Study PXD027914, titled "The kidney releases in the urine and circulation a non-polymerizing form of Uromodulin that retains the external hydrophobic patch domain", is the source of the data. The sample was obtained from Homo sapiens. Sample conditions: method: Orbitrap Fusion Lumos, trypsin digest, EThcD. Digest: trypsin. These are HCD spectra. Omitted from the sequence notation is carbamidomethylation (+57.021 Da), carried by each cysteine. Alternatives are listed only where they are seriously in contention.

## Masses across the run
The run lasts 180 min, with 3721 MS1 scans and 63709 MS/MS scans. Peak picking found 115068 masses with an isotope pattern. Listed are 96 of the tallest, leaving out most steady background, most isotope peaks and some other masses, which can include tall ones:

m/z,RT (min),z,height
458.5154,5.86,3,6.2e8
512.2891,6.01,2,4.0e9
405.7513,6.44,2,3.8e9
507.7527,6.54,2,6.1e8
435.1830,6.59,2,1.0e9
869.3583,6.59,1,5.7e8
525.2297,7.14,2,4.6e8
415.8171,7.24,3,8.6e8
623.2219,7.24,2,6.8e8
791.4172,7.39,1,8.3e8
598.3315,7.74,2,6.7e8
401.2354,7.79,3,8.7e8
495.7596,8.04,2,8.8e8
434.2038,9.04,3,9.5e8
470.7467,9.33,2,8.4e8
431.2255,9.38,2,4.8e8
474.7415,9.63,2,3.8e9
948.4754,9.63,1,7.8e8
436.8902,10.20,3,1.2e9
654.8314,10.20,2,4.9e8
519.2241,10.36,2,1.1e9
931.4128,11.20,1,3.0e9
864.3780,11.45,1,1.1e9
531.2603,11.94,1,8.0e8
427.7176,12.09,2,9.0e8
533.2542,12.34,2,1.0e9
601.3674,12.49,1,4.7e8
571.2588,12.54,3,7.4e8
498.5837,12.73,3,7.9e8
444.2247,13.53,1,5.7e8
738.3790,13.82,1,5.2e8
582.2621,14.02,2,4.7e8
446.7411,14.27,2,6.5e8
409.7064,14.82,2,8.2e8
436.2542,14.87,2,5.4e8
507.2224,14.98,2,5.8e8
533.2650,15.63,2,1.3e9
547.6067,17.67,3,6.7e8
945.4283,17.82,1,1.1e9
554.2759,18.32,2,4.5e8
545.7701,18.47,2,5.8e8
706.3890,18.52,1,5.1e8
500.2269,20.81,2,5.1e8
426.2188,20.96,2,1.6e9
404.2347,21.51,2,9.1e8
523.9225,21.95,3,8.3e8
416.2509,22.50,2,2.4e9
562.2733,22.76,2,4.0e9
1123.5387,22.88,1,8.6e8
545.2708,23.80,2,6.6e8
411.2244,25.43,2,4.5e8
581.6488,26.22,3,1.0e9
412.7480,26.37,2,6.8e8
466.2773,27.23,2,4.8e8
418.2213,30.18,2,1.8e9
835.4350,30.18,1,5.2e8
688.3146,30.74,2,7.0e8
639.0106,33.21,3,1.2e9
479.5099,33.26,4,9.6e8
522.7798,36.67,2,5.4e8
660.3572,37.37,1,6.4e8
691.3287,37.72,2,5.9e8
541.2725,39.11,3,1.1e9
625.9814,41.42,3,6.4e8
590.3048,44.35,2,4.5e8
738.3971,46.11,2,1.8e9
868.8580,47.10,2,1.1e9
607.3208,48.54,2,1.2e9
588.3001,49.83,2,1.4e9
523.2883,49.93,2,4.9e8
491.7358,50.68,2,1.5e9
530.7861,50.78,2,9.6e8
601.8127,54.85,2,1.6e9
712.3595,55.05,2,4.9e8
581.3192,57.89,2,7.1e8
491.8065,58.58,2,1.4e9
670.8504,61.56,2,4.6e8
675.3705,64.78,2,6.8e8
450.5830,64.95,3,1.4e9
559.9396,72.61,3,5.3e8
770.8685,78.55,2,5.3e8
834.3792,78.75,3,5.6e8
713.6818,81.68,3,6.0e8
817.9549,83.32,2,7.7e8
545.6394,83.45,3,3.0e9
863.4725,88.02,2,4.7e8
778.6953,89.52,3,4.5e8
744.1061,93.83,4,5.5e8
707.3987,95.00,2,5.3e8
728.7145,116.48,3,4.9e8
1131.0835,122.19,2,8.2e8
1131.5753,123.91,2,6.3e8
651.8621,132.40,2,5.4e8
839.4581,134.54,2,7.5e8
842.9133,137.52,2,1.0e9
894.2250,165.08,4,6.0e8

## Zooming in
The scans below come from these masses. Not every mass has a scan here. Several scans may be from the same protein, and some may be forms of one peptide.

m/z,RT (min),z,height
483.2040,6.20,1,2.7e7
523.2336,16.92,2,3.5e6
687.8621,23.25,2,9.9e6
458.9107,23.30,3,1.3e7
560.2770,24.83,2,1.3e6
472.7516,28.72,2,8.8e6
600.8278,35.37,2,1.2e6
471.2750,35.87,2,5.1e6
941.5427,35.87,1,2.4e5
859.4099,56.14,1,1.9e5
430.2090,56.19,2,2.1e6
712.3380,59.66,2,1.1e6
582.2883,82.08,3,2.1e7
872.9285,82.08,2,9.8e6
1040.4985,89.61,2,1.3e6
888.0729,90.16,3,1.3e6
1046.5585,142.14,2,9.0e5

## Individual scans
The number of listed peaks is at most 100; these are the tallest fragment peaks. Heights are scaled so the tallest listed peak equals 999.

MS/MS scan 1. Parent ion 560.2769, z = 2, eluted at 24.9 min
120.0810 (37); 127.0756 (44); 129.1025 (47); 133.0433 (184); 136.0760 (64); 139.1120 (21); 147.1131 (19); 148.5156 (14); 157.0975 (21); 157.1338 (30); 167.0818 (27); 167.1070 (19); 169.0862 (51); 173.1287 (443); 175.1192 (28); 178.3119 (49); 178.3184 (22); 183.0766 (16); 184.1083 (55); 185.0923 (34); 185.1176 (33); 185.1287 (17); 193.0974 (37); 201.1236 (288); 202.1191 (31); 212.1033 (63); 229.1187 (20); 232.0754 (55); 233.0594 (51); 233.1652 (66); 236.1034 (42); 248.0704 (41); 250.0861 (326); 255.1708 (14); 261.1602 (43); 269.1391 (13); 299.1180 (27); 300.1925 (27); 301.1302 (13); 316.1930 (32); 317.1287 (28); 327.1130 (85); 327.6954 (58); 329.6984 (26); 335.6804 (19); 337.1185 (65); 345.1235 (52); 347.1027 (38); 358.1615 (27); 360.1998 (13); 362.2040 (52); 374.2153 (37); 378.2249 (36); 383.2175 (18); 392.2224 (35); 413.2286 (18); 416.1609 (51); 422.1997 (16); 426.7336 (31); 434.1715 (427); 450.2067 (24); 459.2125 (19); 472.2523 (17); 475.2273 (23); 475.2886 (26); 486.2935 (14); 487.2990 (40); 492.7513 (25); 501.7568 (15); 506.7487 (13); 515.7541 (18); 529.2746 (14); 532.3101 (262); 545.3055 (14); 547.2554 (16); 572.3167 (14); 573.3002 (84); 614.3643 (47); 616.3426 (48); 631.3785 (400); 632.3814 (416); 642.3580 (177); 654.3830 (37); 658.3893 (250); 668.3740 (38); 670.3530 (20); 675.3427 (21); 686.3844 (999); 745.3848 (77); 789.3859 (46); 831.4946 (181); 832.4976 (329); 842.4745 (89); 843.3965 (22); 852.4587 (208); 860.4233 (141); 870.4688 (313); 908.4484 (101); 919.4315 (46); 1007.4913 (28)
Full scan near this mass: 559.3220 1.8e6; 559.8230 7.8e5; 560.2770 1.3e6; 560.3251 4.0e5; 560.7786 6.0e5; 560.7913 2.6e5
Peak annotations:
m/z 133.0433: C(cam) immonium
m/z 157.0975: internal-PS-CO
m/z 167.0818: internal-PS-H2O
m/z 173.1287: a2
m/z 185.0923: internal-PS
m/z 201.1236: b2
m/z 232.0754: y2-H2O
m/z 248.0704: internal-SC
m/z 250.0861: y2
m/z 327.1130: internal-PSC-H2O
m/z 337.1185: y3
m/z 345.1235: internal-PSC
m/z 383.2175: b7-H2O 2+
m/z 392.2224: b7 2+
m/z 416.1609: y4-H2O
m/z 426.7336: b8-H2O 2+
m/z 434.1715: y4
m/z 472.2523: b4
m/z 506.7487: b9-H2O 2+
m/z 515.7541: b9 2+
m/z 545.3055: a5
m/z 547.2554: y5
m/z 573.3002: b5
m/z 658.3893: a6
m/z 668.3740: b6-H2O
m/z 686.3844: b6
m/z 842.4745: a8
m/z 852.4587: b8-H2O
m/z 870.4688: b8
m/z 919.4315: y8
Rank 1: TVRDTLPSCA (near certain, 99%)

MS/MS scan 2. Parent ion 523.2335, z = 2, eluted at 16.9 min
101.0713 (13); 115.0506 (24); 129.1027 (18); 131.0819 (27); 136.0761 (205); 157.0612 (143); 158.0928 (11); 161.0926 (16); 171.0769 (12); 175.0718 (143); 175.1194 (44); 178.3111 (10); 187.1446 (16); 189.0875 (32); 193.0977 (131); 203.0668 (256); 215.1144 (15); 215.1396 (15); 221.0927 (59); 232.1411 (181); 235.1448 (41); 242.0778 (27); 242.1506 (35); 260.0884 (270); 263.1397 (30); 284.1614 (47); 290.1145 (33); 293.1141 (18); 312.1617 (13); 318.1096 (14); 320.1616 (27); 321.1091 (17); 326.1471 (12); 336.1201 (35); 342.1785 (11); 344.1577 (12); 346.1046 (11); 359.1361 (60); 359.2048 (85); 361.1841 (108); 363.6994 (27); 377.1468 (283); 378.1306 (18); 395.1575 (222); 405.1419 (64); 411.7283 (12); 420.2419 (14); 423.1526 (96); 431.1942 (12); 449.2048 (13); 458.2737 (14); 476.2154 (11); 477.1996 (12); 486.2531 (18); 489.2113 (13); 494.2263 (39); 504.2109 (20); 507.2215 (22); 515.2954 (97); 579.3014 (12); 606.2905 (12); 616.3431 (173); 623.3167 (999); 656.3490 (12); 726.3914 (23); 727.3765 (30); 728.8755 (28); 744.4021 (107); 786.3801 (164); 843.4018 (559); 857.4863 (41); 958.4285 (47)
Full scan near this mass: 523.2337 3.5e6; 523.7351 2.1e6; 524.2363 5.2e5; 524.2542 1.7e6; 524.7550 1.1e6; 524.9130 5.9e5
Peak annotations:
m/z 136.0761: Y immonium
m/z 158.0928: y1-NH3
m/z 175.0718: a2
m/z 175.1194: y1
m/z 193.0977: internal-GY-CO
m/z 203.0668: b2
m/z 215.1144: y2-NH3
m/z 221.0927: internal-GY
m/z 232.1411: y2
m/z 235.1448: internal-YV-CO
m/z 242.0778: b3-H2O
m/z 260.0884: b3
m/z 263.1397: internal-YV
m/z 293.1141: internal-YE
m/z 312.1617: y5 2+
m/z 320.1616: internal-GYV
m/z 336.1201: internal-DGY
m/z 344.1577: y3-NH3
m/z 361.1841: y3
m/z 395.1575: a4
m/z 405.1419: b4-H2O
m/z 423.1526: b4
m/z 449.2048: internal-VYEG
m/z 504.2109: b5-H2O
m/z 507.2215: y4-NH3
m/z 606.2905: y5-NH3
m/z 623.3167: y5
m/z 786.3801: y6
m/z 843.4018: y7
m/z 958.4285: y8
Rank 1: SDGYVYEGR (near certain, 99%)

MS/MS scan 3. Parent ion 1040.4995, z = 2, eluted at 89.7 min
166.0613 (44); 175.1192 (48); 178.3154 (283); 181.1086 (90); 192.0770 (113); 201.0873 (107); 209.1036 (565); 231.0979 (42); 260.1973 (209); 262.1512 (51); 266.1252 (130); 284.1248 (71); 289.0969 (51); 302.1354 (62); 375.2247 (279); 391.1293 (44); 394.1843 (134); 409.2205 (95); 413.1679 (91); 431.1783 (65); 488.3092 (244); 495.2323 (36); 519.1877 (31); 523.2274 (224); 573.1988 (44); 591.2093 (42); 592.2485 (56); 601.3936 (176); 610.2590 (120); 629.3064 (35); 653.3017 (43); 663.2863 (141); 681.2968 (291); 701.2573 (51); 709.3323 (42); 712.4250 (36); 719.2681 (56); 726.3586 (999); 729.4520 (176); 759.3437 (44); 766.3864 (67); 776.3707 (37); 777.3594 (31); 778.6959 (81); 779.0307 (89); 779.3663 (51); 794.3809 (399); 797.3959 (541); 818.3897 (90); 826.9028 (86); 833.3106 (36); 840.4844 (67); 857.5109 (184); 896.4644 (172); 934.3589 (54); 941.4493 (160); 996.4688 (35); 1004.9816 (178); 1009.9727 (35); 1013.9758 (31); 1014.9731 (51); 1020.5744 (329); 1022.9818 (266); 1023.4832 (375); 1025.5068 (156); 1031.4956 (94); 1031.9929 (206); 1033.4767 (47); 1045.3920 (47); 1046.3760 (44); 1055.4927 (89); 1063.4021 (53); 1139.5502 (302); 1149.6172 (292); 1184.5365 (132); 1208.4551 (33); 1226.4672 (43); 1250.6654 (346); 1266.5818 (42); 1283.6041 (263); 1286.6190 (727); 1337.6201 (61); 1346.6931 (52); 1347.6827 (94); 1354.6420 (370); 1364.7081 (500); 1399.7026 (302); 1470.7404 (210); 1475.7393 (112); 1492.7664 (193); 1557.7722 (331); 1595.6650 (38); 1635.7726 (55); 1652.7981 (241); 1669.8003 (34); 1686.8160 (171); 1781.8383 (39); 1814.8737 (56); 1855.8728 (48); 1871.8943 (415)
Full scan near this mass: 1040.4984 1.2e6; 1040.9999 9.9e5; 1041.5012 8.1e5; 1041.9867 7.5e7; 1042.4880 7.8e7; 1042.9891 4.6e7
Peak annotations:
m/z 175.1192: y1
m/z 181.1086: a2
m/z 209.1036: b2
m/z 262.1512: y2
m/z 266.1252: b3
m/z 394.1843: b4
m/z 409.2205: y3
m/z 495.2323: a5
m/z 523.2274: b5
m/z 592.2485: b6-H2O
m/z 610.2590: b6
m/z 629.3064: y5
m/z 653.3017: a7
m/z 663.2863: b7-H2O
m/z 681.2968: b7
m/z 709.3323: y6-NH3
m/z 726.3586: y6
m/z 766.3864: a8
m/z 776.3707: b8-H2O
m/z 777.3594: b8-NH3
m/z 794.3809: b8
m/z 797.3959: y7
m/z 896.4644: y8
m/z 941.4493: b9
m/z 996.4688: y18-NH3 2+
m/z 1004.9816: y18 2+
m/z 1025.5068: y9
m/z 1031.4956: precursor-H2O 2+
m/z 1031.9929: precursor-NH3 2+
m/z 1055.4927: b10
m/z 1139.5502: y10
m/z 1184.5365: b11
m/z 1266.5818: b12-NH3
m/z 1283.6041: b12
m/z 1286.6190: y11
m/z 1337.6201: b13-NH3
m/z 1354.6420: b13
m/z 1399.7026: y12
m/z 1470.7404: y13
m/z 1557.7722: y14
m/z 1669.8003: y15-NH3
m/z 1686.8160: y15
m/z 1814.8737: y16
m/z 1871.8943: y17
Rank 1: AHGQESAIFNEVAPGYFSR (near certain, 99%)

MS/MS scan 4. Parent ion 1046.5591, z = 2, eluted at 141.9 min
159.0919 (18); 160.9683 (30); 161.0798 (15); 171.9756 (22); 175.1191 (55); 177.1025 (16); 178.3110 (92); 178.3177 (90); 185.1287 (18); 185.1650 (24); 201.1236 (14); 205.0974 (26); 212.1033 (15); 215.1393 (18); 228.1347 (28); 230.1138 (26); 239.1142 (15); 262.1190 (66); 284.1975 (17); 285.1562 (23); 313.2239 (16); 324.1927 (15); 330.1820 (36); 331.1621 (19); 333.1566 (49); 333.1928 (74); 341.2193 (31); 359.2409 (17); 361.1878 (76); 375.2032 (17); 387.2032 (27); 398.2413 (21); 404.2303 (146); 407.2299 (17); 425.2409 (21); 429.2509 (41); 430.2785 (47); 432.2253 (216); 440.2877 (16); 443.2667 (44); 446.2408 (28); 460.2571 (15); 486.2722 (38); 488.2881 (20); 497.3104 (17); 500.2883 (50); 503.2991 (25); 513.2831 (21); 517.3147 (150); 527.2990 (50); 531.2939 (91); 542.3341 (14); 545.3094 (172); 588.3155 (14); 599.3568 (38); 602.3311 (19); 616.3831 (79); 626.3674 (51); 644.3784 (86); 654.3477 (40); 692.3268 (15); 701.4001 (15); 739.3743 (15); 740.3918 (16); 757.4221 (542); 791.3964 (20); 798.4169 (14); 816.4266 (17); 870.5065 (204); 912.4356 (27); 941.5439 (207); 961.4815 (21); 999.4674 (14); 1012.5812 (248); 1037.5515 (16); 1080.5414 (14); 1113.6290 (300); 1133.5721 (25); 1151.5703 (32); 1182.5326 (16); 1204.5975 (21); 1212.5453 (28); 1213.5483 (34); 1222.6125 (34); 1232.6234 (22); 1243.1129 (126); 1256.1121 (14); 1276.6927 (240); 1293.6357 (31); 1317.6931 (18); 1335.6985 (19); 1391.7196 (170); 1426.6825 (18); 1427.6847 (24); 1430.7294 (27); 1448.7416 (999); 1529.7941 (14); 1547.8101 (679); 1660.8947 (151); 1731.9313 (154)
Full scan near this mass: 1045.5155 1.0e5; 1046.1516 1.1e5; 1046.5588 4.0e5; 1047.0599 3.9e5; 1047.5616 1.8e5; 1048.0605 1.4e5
Peak annotations:
m/z 175.1191: y1
m/z 177.1025: a2
m/z 185.1287: internal-AI
m/z 205.0974: b2
m/z 228.1347: internal-GVA
m/z 262.1190: b3
m/z 284.1975: internal-VAI
m/z 333.1928: a4
m/z 341.2193: internal-GVAI
m/z 359.2409: y3
m/z 361.1878: b4
m/z 375.2032: internal-FGVA
m/z 404.2303: a5
m/z 430.2785: y4
m/z 432.2253: b5
m/z 517.3147: a6
m/z 527.2990: b6-H2O
m/z 545.3094: b6
m/z 616.3831: a7
m/z 626.3674: b7-H2O
m/z 644.3784: b7
m/z 701.4001: b8
m/z 740.3918: y7-NH3
m/z 757.4221: y7
m/z 798.4169: b9-H2O
m/z 816.4266: b9
m/z 870.5065: y8
m/z 941.5439: y9
m/z 961.4815: b10-H2O
m/z 1012.5812: y10
m/z 1037.5515: precursor-H2O 2+
m/z 1080.5414: b11
m/z 1113.6290: y11
m/z 1133.5721: b12-H2O
m/z 1151.5703: b12
m/z 1204.5975: b13-H2O
m/z 1222.6125: b13
m/z 1276.6927: y12
m/z 1317.6931: b14-H2O
m/z 1335.6985: b14
m/z 1391.7196: y13
m/z 1430.7294: y14-H2O
m/z 1448.7416: y14
m/z 1529.7941: y15-H2O
m/z 1547.8101: y15
m/z 1660.8947: y16
m/z 1731.9313: y17
Rank 1: GFGVAIVGN[+0.9840]YTAALPTEAALR (near certain, 99%)

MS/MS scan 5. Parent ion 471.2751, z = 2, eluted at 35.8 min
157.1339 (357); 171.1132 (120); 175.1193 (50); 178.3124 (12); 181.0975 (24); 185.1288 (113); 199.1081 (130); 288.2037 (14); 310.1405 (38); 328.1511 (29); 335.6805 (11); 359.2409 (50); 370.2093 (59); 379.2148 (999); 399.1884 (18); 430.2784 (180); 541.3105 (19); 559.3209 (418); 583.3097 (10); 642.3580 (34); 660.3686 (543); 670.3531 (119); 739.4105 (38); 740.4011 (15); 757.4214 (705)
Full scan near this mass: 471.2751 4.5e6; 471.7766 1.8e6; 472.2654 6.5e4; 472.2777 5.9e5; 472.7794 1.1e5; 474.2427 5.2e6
Compared with scan 4, the neutral mass is about 1150.57 Da lighter. Shared peaks include scan 4's y1, y3, y4 and y7. Moved by the same mass: scan 4's b14 to 185.1288 (b2 here).
Peak annotations:
m/z 157.1339: a2
m/z 171.1132: internal-PT-CO
m/z 175.1193: y1
m/z 181.0975: internal-PT-H2O
m/z 185.1288: b2
m/z 199.1081: internal-PT
m/z 288.2037: y2
m/z 310.1405: internal-PTE-H2O
m/z 328.1511: internal-PTE
m/z 359.2409: y3
m/z 370.2093: y7-H2O 2+
m/z 379.2148: y7 2+
m/z 399.1884: internal-PTEA
m/z 430.2784: y4
m/z 541.3105: y5-H2O
m/z 559.3209: y5
m/z 583.3097: b6
m/z 642.3580: y6-H2O
m/z 660.3686: y6
m/z 739.4105: y7-H2O
m/z 740.4011: y7-NH3
m/z 757.4214: y7
Rank 1: ALPTEAALR (near certain, 99%)

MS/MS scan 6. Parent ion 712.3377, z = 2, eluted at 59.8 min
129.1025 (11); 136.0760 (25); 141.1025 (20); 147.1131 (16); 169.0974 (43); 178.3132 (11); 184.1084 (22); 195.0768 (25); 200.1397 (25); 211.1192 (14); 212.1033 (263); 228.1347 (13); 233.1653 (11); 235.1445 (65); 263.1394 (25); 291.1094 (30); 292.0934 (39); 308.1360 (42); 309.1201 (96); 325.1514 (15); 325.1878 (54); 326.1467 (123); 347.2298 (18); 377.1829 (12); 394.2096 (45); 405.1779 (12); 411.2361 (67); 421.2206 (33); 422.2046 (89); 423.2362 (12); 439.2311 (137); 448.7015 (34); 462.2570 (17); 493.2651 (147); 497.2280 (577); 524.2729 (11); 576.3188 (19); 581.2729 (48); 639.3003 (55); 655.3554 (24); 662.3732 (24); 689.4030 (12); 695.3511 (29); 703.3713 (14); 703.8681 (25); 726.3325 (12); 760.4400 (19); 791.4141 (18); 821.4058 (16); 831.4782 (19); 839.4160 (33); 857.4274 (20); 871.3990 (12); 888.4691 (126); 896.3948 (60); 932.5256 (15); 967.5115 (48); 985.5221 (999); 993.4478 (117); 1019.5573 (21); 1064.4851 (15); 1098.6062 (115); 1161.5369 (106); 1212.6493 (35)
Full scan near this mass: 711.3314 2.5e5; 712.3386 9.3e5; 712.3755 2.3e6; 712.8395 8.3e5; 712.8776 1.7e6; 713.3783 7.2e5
Peak annotations:
m/z 136.0760: Y immonium
m/z 235.1445: a2
m/z 263.1394: b2
m/z 423.2362: y3
m/z 448.7015: y7 2+
m/z 497.2280: y8 2+
m/z 581.2729: y10 2+
m/z 896.3948: y7
m/z 993.4478: y8
m/z 1064.4851: y9
m/z 1161.5369: y10
Rank 1: YVPAPPCTDFTR (near certain, 99%)

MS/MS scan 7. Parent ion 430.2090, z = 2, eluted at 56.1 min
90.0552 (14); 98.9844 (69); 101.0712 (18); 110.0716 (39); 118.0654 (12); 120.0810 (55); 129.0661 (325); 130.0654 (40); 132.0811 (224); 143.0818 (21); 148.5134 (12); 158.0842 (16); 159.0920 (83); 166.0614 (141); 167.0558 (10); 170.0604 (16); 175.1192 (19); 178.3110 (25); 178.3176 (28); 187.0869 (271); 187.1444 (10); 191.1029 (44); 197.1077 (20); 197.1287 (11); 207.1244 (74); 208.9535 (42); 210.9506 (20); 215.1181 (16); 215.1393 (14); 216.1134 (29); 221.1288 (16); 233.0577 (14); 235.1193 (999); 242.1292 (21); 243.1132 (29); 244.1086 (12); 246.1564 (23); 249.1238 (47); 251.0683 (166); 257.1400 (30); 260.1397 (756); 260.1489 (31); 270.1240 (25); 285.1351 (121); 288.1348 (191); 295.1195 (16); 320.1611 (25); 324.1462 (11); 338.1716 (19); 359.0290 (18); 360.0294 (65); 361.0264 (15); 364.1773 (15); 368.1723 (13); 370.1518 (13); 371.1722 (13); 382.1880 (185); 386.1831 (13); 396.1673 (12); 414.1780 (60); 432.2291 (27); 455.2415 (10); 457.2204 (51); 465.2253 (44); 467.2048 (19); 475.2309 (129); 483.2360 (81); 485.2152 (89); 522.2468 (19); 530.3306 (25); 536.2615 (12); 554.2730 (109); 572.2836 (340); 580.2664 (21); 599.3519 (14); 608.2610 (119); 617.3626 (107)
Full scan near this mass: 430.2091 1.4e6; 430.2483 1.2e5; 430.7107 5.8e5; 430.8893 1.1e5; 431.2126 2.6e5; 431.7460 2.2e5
Peak annotations:
m/z 90.0552: y1
m/z 110.0716: H immonium
m/z 120.0810: F immonium
m/z 159.0920: W immonium
m/z 191.1029: y2
m/z 260.1397: a2
m/z 270.1240: b2-H2O
m/z 288.1348: b2
m/z 320.1611: y3-H2O
m/z 338.1716: y3
m/z 368.1723: internal-HFT-H2O
m/z 382.1880: internal-PHF
m/z 386.1831: internal-HFT
m/z 457.2204: y4-H2O
m/z 475.2309: y4
m/z 483.2360: internal-PHFT
m/z 522.2468: b4
m/z 554.2730: y5-H2O
m/z 572.2836: y5
Rank 1: TWPHFTA (very likely, 95%)

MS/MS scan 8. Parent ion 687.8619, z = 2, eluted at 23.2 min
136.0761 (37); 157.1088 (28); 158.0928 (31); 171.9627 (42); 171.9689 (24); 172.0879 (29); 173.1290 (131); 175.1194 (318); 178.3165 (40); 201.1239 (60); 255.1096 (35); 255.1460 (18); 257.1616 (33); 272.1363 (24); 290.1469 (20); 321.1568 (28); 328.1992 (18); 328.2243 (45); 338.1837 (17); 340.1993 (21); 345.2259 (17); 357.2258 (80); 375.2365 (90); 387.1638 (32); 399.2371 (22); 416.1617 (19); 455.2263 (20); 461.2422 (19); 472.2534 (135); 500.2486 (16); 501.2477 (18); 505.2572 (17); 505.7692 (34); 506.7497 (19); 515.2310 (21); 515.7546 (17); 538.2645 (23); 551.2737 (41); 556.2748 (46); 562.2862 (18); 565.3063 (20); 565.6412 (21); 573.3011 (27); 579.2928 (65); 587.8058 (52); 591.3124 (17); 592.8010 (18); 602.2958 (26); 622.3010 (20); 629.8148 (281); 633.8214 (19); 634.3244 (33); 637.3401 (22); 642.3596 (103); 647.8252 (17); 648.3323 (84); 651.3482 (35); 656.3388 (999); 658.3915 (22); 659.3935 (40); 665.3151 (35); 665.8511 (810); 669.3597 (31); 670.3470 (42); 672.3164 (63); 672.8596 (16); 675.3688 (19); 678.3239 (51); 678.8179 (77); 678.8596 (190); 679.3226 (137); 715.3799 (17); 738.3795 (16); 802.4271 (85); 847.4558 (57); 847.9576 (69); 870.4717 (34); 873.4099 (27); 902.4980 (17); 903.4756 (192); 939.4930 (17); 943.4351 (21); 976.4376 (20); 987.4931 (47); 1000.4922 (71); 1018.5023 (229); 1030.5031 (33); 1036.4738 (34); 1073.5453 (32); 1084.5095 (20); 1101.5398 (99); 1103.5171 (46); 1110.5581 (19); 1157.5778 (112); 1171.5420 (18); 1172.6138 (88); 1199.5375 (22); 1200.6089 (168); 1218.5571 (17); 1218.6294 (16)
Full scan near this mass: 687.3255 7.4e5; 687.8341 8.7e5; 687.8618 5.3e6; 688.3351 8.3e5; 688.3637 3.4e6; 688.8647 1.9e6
Against scan 1, the neutral mass is about 255.17 Da heavier. The peaks in common include scan 1's b2, b4, b5, b8 and b9 2+. Moved by the same mass: scan 1's y2 to 505.2572 (y4 here), y5 to 802.4271 (y7 here).
Peak annotations:
m/z 157.1088: y1-H2O
m/z 158.0928: y1-NH3
m/z 173.1290: a2
m/z 175.1194: y1
m/z 201.1239: b2
m/z 257.1616: y2-NH3
m/z 328.1992: y3-NH3
m/z 340.1993: b3-NH3
m/z 345.2259: y3
m/z 357.2258: b3
m/z 416.1617: internal-PSCA
m/z 455.2263: b4-NH3
m/z 472.2534: b4
m/z 505.2572: y4
m/z 506.7497: b9-H2O 2+
m/z 515.2310: internal-PSCAV
m/z 515.7546: b9 2+
m/z 551.2737: b10 2+
m/z 556.2748: b5-NH3
m/z 573.3011: b5
m/z 579.2928: y10-NH3 2+
m/z 587.8058: y10 2+
m/z 637.3401: y11 2+
m/z 669.3597: b6-NH3
m/z 672.3164: y6-NH3
m/z 678.8596: precursor-H2O 2+
m/z 802.4271: y7
m/z 870.4717: b8
m/z 903.4756: y8
m/z 1000.4922: y9-H2O
m/z 1018.5023: y9
m/z 1030.5031: b9
m/z 1073.5453: a10
m/z 1084.5095: b10-NH3
m/z 1101.5398: b10
m/z 1157.5778: y10-NH3
m/z 1172.6138: a11
m/z 1200.6089: b11
Rank 1: TVRDTLPSCAVR (near certain, 99%)

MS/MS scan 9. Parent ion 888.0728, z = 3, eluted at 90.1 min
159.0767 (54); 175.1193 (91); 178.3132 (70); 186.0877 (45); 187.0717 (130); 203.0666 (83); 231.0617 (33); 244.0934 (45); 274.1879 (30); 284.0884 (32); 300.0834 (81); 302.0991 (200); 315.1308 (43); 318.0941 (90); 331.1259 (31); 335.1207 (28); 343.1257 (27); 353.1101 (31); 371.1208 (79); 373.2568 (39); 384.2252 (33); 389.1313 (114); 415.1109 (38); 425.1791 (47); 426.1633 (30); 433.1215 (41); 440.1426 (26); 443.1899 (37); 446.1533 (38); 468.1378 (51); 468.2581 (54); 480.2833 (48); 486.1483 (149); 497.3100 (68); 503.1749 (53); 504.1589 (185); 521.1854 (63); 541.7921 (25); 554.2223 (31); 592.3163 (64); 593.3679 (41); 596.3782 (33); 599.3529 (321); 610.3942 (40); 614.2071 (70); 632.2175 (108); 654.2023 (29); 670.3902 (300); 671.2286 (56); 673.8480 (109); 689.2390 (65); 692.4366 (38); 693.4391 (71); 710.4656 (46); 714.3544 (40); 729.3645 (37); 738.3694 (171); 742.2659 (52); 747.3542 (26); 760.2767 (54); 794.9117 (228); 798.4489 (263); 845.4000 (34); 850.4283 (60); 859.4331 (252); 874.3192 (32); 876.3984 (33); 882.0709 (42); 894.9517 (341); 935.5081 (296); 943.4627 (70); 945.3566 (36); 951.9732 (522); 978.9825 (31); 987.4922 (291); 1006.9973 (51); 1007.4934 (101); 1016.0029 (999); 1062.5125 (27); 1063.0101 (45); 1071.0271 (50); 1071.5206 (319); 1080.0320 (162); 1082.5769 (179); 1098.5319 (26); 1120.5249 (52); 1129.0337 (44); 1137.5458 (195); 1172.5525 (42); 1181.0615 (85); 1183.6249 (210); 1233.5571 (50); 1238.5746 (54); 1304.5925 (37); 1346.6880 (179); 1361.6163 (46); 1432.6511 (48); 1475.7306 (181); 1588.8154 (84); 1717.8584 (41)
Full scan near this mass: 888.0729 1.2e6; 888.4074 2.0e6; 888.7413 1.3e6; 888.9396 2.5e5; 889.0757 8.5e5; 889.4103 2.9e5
Peak annotations:
m/z 159.0767: a2
m/z 175.1193: y1
m/z 186.0877: internal-QG
m/z 187.0717: b2
m/z 203.0666: internal-DS
m/z 231.0617: internal-N[+0.9840]D
m/z 244.0934: internal-DQ
m/z 274.1879: y2
m/z 284.0884: b3-H2O
m/z 300.0834: internal-N[+0.9840]DS-H2O
m/z 302.0991: b3
m/z 315.1308: internal-NAE
m/z 318.0941: internal-N[+0.9840]DS
m/z 331.1259: internal-SDQ
m/z 371.1208: b4-H2O
m/z 373.2568: y3
m/z 389.1313: b4
m/z 433.1215: internal-N[+0.9840]DSD
m/z 446.1533: internal-DSDQ
m/z 468.2581: y8 2+
m/z 486.1483: b5-H2O
m/z 504.1589: b5
m/z 541.7921: y9 2+
m/z 592.3163: y10 2+
m/z 599.3529: y5
m/z 614.2071: b6-H2O
m/z 632.2175: b6
m/z 670.3902: y6
m/z 671.2286: b7-H2O
m/z 673.8480: y11 2+
m/z 689.2390: b7
m/z 729.3645: y12-H2O 2+
m/z 738.3694: y12 2+
m/z 742.2659: b8-H2O
m/z 760.2767: b8
m/z 794.9117: y13 2+
m/z 798.4489: y7
m/z 850.4283: y14-H2O 2+
m/z 859.4331: y14 2+
m/z 874.3192: b9
m/z 882.0709: precursor-H2O 3+
m/z 894.9517: y15 2+
m/z 935.5081: y8
m/z 943.4627: y16-NH3 2+
m/z 945.3566: b10
m/z 951.9732: y16 2+
m/z 978.9825: y17-NH3 2+
m/z 987.4922: y17 2+
m/z 1006.9973: y18-H2O 2+
m/z 1007.4934: y18-NH3 2+
m/z 1016.0029: y18 2+
m/z 1071.0271: y19-H2O 2+
m/z 1071.5206: y19-NH3 2+
m/z 1080.0320: y19 2+
m/z 1082.5769: y9
m/z 1129.0337: y20-NH3 2+
m/z 1137.5458: y20 2+
m/z 1172.5525: y21-NH3 2+
m/z 1181.0615: y21 2+
m/z 1183.6249: y10
m/z 1238.5746: y22 2+
m/z 1346.6880: y11
m/z 1475.7306: y12
m/z 1588.8154: y13
m/z 1717.8584: y14
Rank 1: AN[+0.9840]DSDQGANAEIEYTFHQAPEVVR (very likely, 95%)

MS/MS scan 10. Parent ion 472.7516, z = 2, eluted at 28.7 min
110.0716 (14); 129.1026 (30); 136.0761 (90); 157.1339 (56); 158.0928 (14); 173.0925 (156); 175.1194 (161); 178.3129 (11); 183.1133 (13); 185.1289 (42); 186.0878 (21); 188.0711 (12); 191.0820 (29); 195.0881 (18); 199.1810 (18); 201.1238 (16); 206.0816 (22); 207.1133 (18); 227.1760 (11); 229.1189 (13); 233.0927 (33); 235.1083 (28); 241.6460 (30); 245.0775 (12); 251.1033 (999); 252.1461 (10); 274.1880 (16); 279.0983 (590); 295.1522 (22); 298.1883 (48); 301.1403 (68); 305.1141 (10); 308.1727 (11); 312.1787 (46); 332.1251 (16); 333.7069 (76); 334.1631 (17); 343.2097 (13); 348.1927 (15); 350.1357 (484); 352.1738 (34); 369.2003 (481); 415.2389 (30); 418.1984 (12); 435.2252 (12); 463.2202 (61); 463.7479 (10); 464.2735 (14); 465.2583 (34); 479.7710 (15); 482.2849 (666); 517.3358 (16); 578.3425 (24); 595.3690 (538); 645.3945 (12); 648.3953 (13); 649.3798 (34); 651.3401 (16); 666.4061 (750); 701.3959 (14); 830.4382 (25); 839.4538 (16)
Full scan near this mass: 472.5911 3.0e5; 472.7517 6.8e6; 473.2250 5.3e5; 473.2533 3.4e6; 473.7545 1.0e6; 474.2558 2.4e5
Peak annotations:
m/z 110.0716: H immonium
m/z 136.0761: Y immonium
m/z 157.1339: internal-AL-CO
m/z 158.0928: y1-NH3
m/z 175.1194: y1
m/z 185.1289: internal-AL
m/z 195.0881: internal-GH
m/z 199.1810: internal-LL-CO
m/z 207.1133: internal-YA-CO
m/z 227.1760: internal-LL
m/z 235.1083: internal-YA
m/z 241.6460: y4 2+
m/z 251.1033: a2
m/z 279.0983: b2
m/z 295.1522: y2-NH3
m/z 298.1883: y5 2+
m/z 308.1727: internal-LGH
m/z 312.1787: y2
m/z 332.1251: b3-H2O
m/z 333.7069: y6 2+
m/z 348.1927: internal-YAL
m/z 350.1357: b3
m/z 352.1738: y3-NH3
m/z 369.2003: y3
m/z 415.2389: y7 2+
m/z 435.2252: a4
m/z 463.2202: b4
m/z 463.7479: precursor-H2O 2+
m/z 464.2735: y4-H2O
m/z 465.2583: y4-NH3
m/z 482.2849: y4
m/z 578.3425: y5-NH3
m/z 595.3690: y5
m/z 649.3798: y6-NH3
m/z 666.4061: y6
Rank 1: DYALLGHR (near certain, 99%)

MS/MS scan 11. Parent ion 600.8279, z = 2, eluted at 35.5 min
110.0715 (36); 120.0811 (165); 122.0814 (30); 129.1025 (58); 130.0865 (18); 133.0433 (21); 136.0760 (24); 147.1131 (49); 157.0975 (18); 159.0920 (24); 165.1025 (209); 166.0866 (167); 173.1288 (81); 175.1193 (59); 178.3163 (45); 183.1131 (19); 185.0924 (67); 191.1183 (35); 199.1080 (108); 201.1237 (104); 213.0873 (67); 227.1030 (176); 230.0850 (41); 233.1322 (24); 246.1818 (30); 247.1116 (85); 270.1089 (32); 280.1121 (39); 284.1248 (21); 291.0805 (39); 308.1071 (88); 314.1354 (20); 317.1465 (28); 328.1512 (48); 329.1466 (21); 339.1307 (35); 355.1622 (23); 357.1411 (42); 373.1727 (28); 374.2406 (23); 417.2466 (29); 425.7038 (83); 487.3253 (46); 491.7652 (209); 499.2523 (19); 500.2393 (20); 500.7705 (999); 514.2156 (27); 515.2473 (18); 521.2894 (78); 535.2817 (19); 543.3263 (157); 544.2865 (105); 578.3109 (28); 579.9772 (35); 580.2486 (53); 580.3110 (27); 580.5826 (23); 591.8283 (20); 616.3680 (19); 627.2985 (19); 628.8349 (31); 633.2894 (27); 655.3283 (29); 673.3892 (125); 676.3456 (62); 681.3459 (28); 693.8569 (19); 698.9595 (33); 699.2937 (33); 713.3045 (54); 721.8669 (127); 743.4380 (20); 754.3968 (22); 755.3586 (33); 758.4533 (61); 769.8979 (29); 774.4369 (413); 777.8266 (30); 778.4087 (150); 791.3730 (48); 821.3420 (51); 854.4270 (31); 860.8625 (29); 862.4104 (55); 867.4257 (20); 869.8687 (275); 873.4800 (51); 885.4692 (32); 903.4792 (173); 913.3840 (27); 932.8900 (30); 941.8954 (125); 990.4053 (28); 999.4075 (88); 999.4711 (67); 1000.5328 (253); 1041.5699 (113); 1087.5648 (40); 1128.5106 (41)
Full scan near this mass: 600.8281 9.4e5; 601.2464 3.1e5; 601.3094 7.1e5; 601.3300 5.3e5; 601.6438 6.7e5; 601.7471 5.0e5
Peak annotations:
m/z 129.1025: y1-H2O
m/z 130.0865: y1-NH3
m/z 147.1131: y1
m/z 173.1288: a2
m/z 183.1131: b2-H2O
m/z 201.1237: b2
m/z 246.1818: y2
m/z 314.1354: internal-SPE
m/z 328.1512: internal-PET
m/z 374.2406: y3
m/z 487.3253: y4
m/z 491.7652: y9-H2O 2+
m/z 500.7705: y9 2+
m/z 514.2156: internal-PETGE
m/z 535.2817: y10-H2O 2+
m/z 544.2865: y10 2+
m/z 591.8283: precursor-H2O 2+
m/z 616.3680: y5
m/z 627.2985: internal-PETGEI
m/z 673.3892: y6
m/z 774.4369: y7
m/z 885.4692: y8-H2O
m/z 903.4792: y8
m/z 1000.5328: y9
m/z 1087.5648: y10
Rank 1: ISPETGEIQVK (near certain, 99%)

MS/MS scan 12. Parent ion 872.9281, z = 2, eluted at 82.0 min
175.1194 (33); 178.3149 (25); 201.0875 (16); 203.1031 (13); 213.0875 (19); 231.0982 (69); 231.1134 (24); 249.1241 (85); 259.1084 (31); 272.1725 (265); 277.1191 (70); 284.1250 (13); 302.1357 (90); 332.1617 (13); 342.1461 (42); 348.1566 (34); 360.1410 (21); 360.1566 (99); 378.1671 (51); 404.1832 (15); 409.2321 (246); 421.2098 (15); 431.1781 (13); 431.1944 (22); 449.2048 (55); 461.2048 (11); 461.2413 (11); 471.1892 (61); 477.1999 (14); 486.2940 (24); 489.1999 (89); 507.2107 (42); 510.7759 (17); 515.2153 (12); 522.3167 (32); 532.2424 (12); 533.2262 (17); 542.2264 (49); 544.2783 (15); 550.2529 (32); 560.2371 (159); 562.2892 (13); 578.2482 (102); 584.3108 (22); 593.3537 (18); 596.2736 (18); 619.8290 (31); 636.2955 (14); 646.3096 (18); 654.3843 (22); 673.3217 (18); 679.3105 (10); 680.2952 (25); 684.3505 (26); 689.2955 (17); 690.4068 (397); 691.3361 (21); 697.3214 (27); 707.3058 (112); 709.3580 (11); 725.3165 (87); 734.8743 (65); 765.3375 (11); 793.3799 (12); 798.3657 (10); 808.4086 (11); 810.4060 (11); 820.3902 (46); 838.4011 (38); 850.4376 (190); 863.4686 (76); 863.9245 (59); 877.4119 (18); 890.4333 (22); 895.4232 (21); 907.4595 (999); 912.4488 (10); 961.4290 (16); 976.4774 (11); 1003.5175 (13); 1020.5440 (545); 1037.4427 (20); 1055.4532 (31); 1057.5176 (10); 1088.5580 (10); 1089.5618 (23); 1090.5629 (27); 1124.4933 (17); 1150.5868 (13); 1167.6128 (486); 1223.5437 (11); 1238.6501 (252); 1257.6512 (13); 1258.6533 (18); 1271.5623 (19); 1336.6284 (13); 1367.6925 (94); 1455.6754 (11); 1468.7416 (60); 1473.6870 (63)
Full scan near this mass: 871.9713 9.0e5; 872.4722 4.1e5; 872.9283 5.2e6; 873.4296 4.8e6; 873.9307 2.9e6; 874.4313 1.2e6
Peak annotations:
m/z 175.1194: y1
m/z 201.0875: internal-EA
m/z 203.1031: internal-TE-CO
m/z 213.0875: internal-TE-H2O
m/z 231.0982: internal-TE
m/z 249.1241: a2
m/z 259.1084: b2-H2O
m/z 272.1725: y2
m/z 277.1191: b2
m/z 284.1250: internal-TEA-H2O
m/z 302.1357: internal-TEA
m/z 348.1566: internal-EAF
m/z 360.1566: b3-H2O
m/z 378.1671: b3
m/z 409.2321: y3
m/z 449.2048: internal-FTEA
m/z 461.2413: internal-EAFL
m/z 489.1999: b4-H2O
m/z 507.2107: b4
m/z 510.7759: y9 2+
m/z 522.3167: y4
m/z 550.2529: a5
m/z 560.2371: b5-H2O
m/z 578.2482: b5
m/z 584.3108: y10 2+
m/z 593.3537: y5
m/z 619.8290: y11 2+
m/z 684.3505: y12 2+
m/z 690.4068: y6
m/z 697.3214: a6
m/z 707.3058: b6-H2O
m/z 725.3165: b6
m/z 734.8743: y13 2+
m/z 808.4086: y14 2+
m/z 810.4060: a7
m/z 820.3902: b7-H2O
m/z 838.4011: b7
m/z 850.4376: y7
m/z 863.9245: precursor-H2O 2+
m/z 877.4119: b8-H2O
m/z 890.4333: y8-NH3
m/z 895.4232: b8
m/z 907.4595: y8
m/z 1003.5175: y9-NH3
m/z 1020.5440: y9
m/z 1037.4427: b9-H2O
m/z 1055.4532: b9
m/z 1150.5868: y10-NH3
m/z 1167.6128: y10
m/z 1223.5437: b11
m/z 1238.6501: y11
m/z 1336.6284: b12
m/z 1367.6925: y12
m/z 1455.6754: b13-H2O
m/z 1468.7416: y13
m/z 1473.6870: b13
Rank 1: EFTEAFLGCPAIHPR (near certain, 99%)

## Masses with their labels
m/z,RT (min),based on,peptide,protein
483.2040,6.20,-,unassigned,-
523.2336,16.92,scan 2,SDGYVYEGR,PGLYRP2
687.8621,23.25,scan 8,TVRDTLPSCAVR,PGLYRP2
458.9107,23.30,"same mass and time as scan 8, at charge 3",TVRDTLPSCAVR,PGLYRP2
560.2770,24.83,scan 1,TVRDTLPSCA,PGLYRP2
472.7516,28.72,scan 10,DYALLGHR,PGLYRP2
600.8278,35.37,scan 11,ISPETGEIQVK,PCDH1
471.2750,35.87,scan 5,ALPTEAALR,PGLYRP2
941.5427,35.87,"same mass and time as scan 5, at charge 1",ALPTEAALR,PGLYRP2
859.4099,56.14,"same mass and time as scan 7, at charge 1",TWPHFTA,PGLYRP2
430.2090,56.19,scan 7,TWPHFTA,PGLYRP2
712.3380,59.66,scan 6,YVPAPPCTDFTR,PGLYRP2
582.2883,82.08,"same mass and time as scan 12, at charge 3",EFTEAFLGCPAIHPR,PGLYRP2
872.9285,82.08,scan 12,EFTEAFLGCPAIHPR,PGLYRP2
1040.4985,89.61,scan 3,AHGQESAIFNEVAPGYFSR,SECTM1
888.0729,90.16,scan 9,AN[+0.9840]DSDQGANAEIEYTFHQAPEVVR,PCDH1
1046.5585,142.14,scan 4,GFGVAIVGN[+0.9840]YTAALPTEAALR,PGLYRP2

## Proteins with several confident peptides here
- Scans 1, 2, 4, 5, 6, 7, 8, 10 and 12: 9 peptides of N-acetylmuramoyl-L-alanine amidase (PGLYRP2, Q96PD5). These scans cover residues 371-385, 413-424, 453-461, 477-509, 516-523 and 541-547 of its 576 residues.
- Scans 9 and 11: 2 peptides of Protocadherin-1 (PCDH1, Q08174). These scans cover residues 304-327 and 557-567 of its 1060 residues.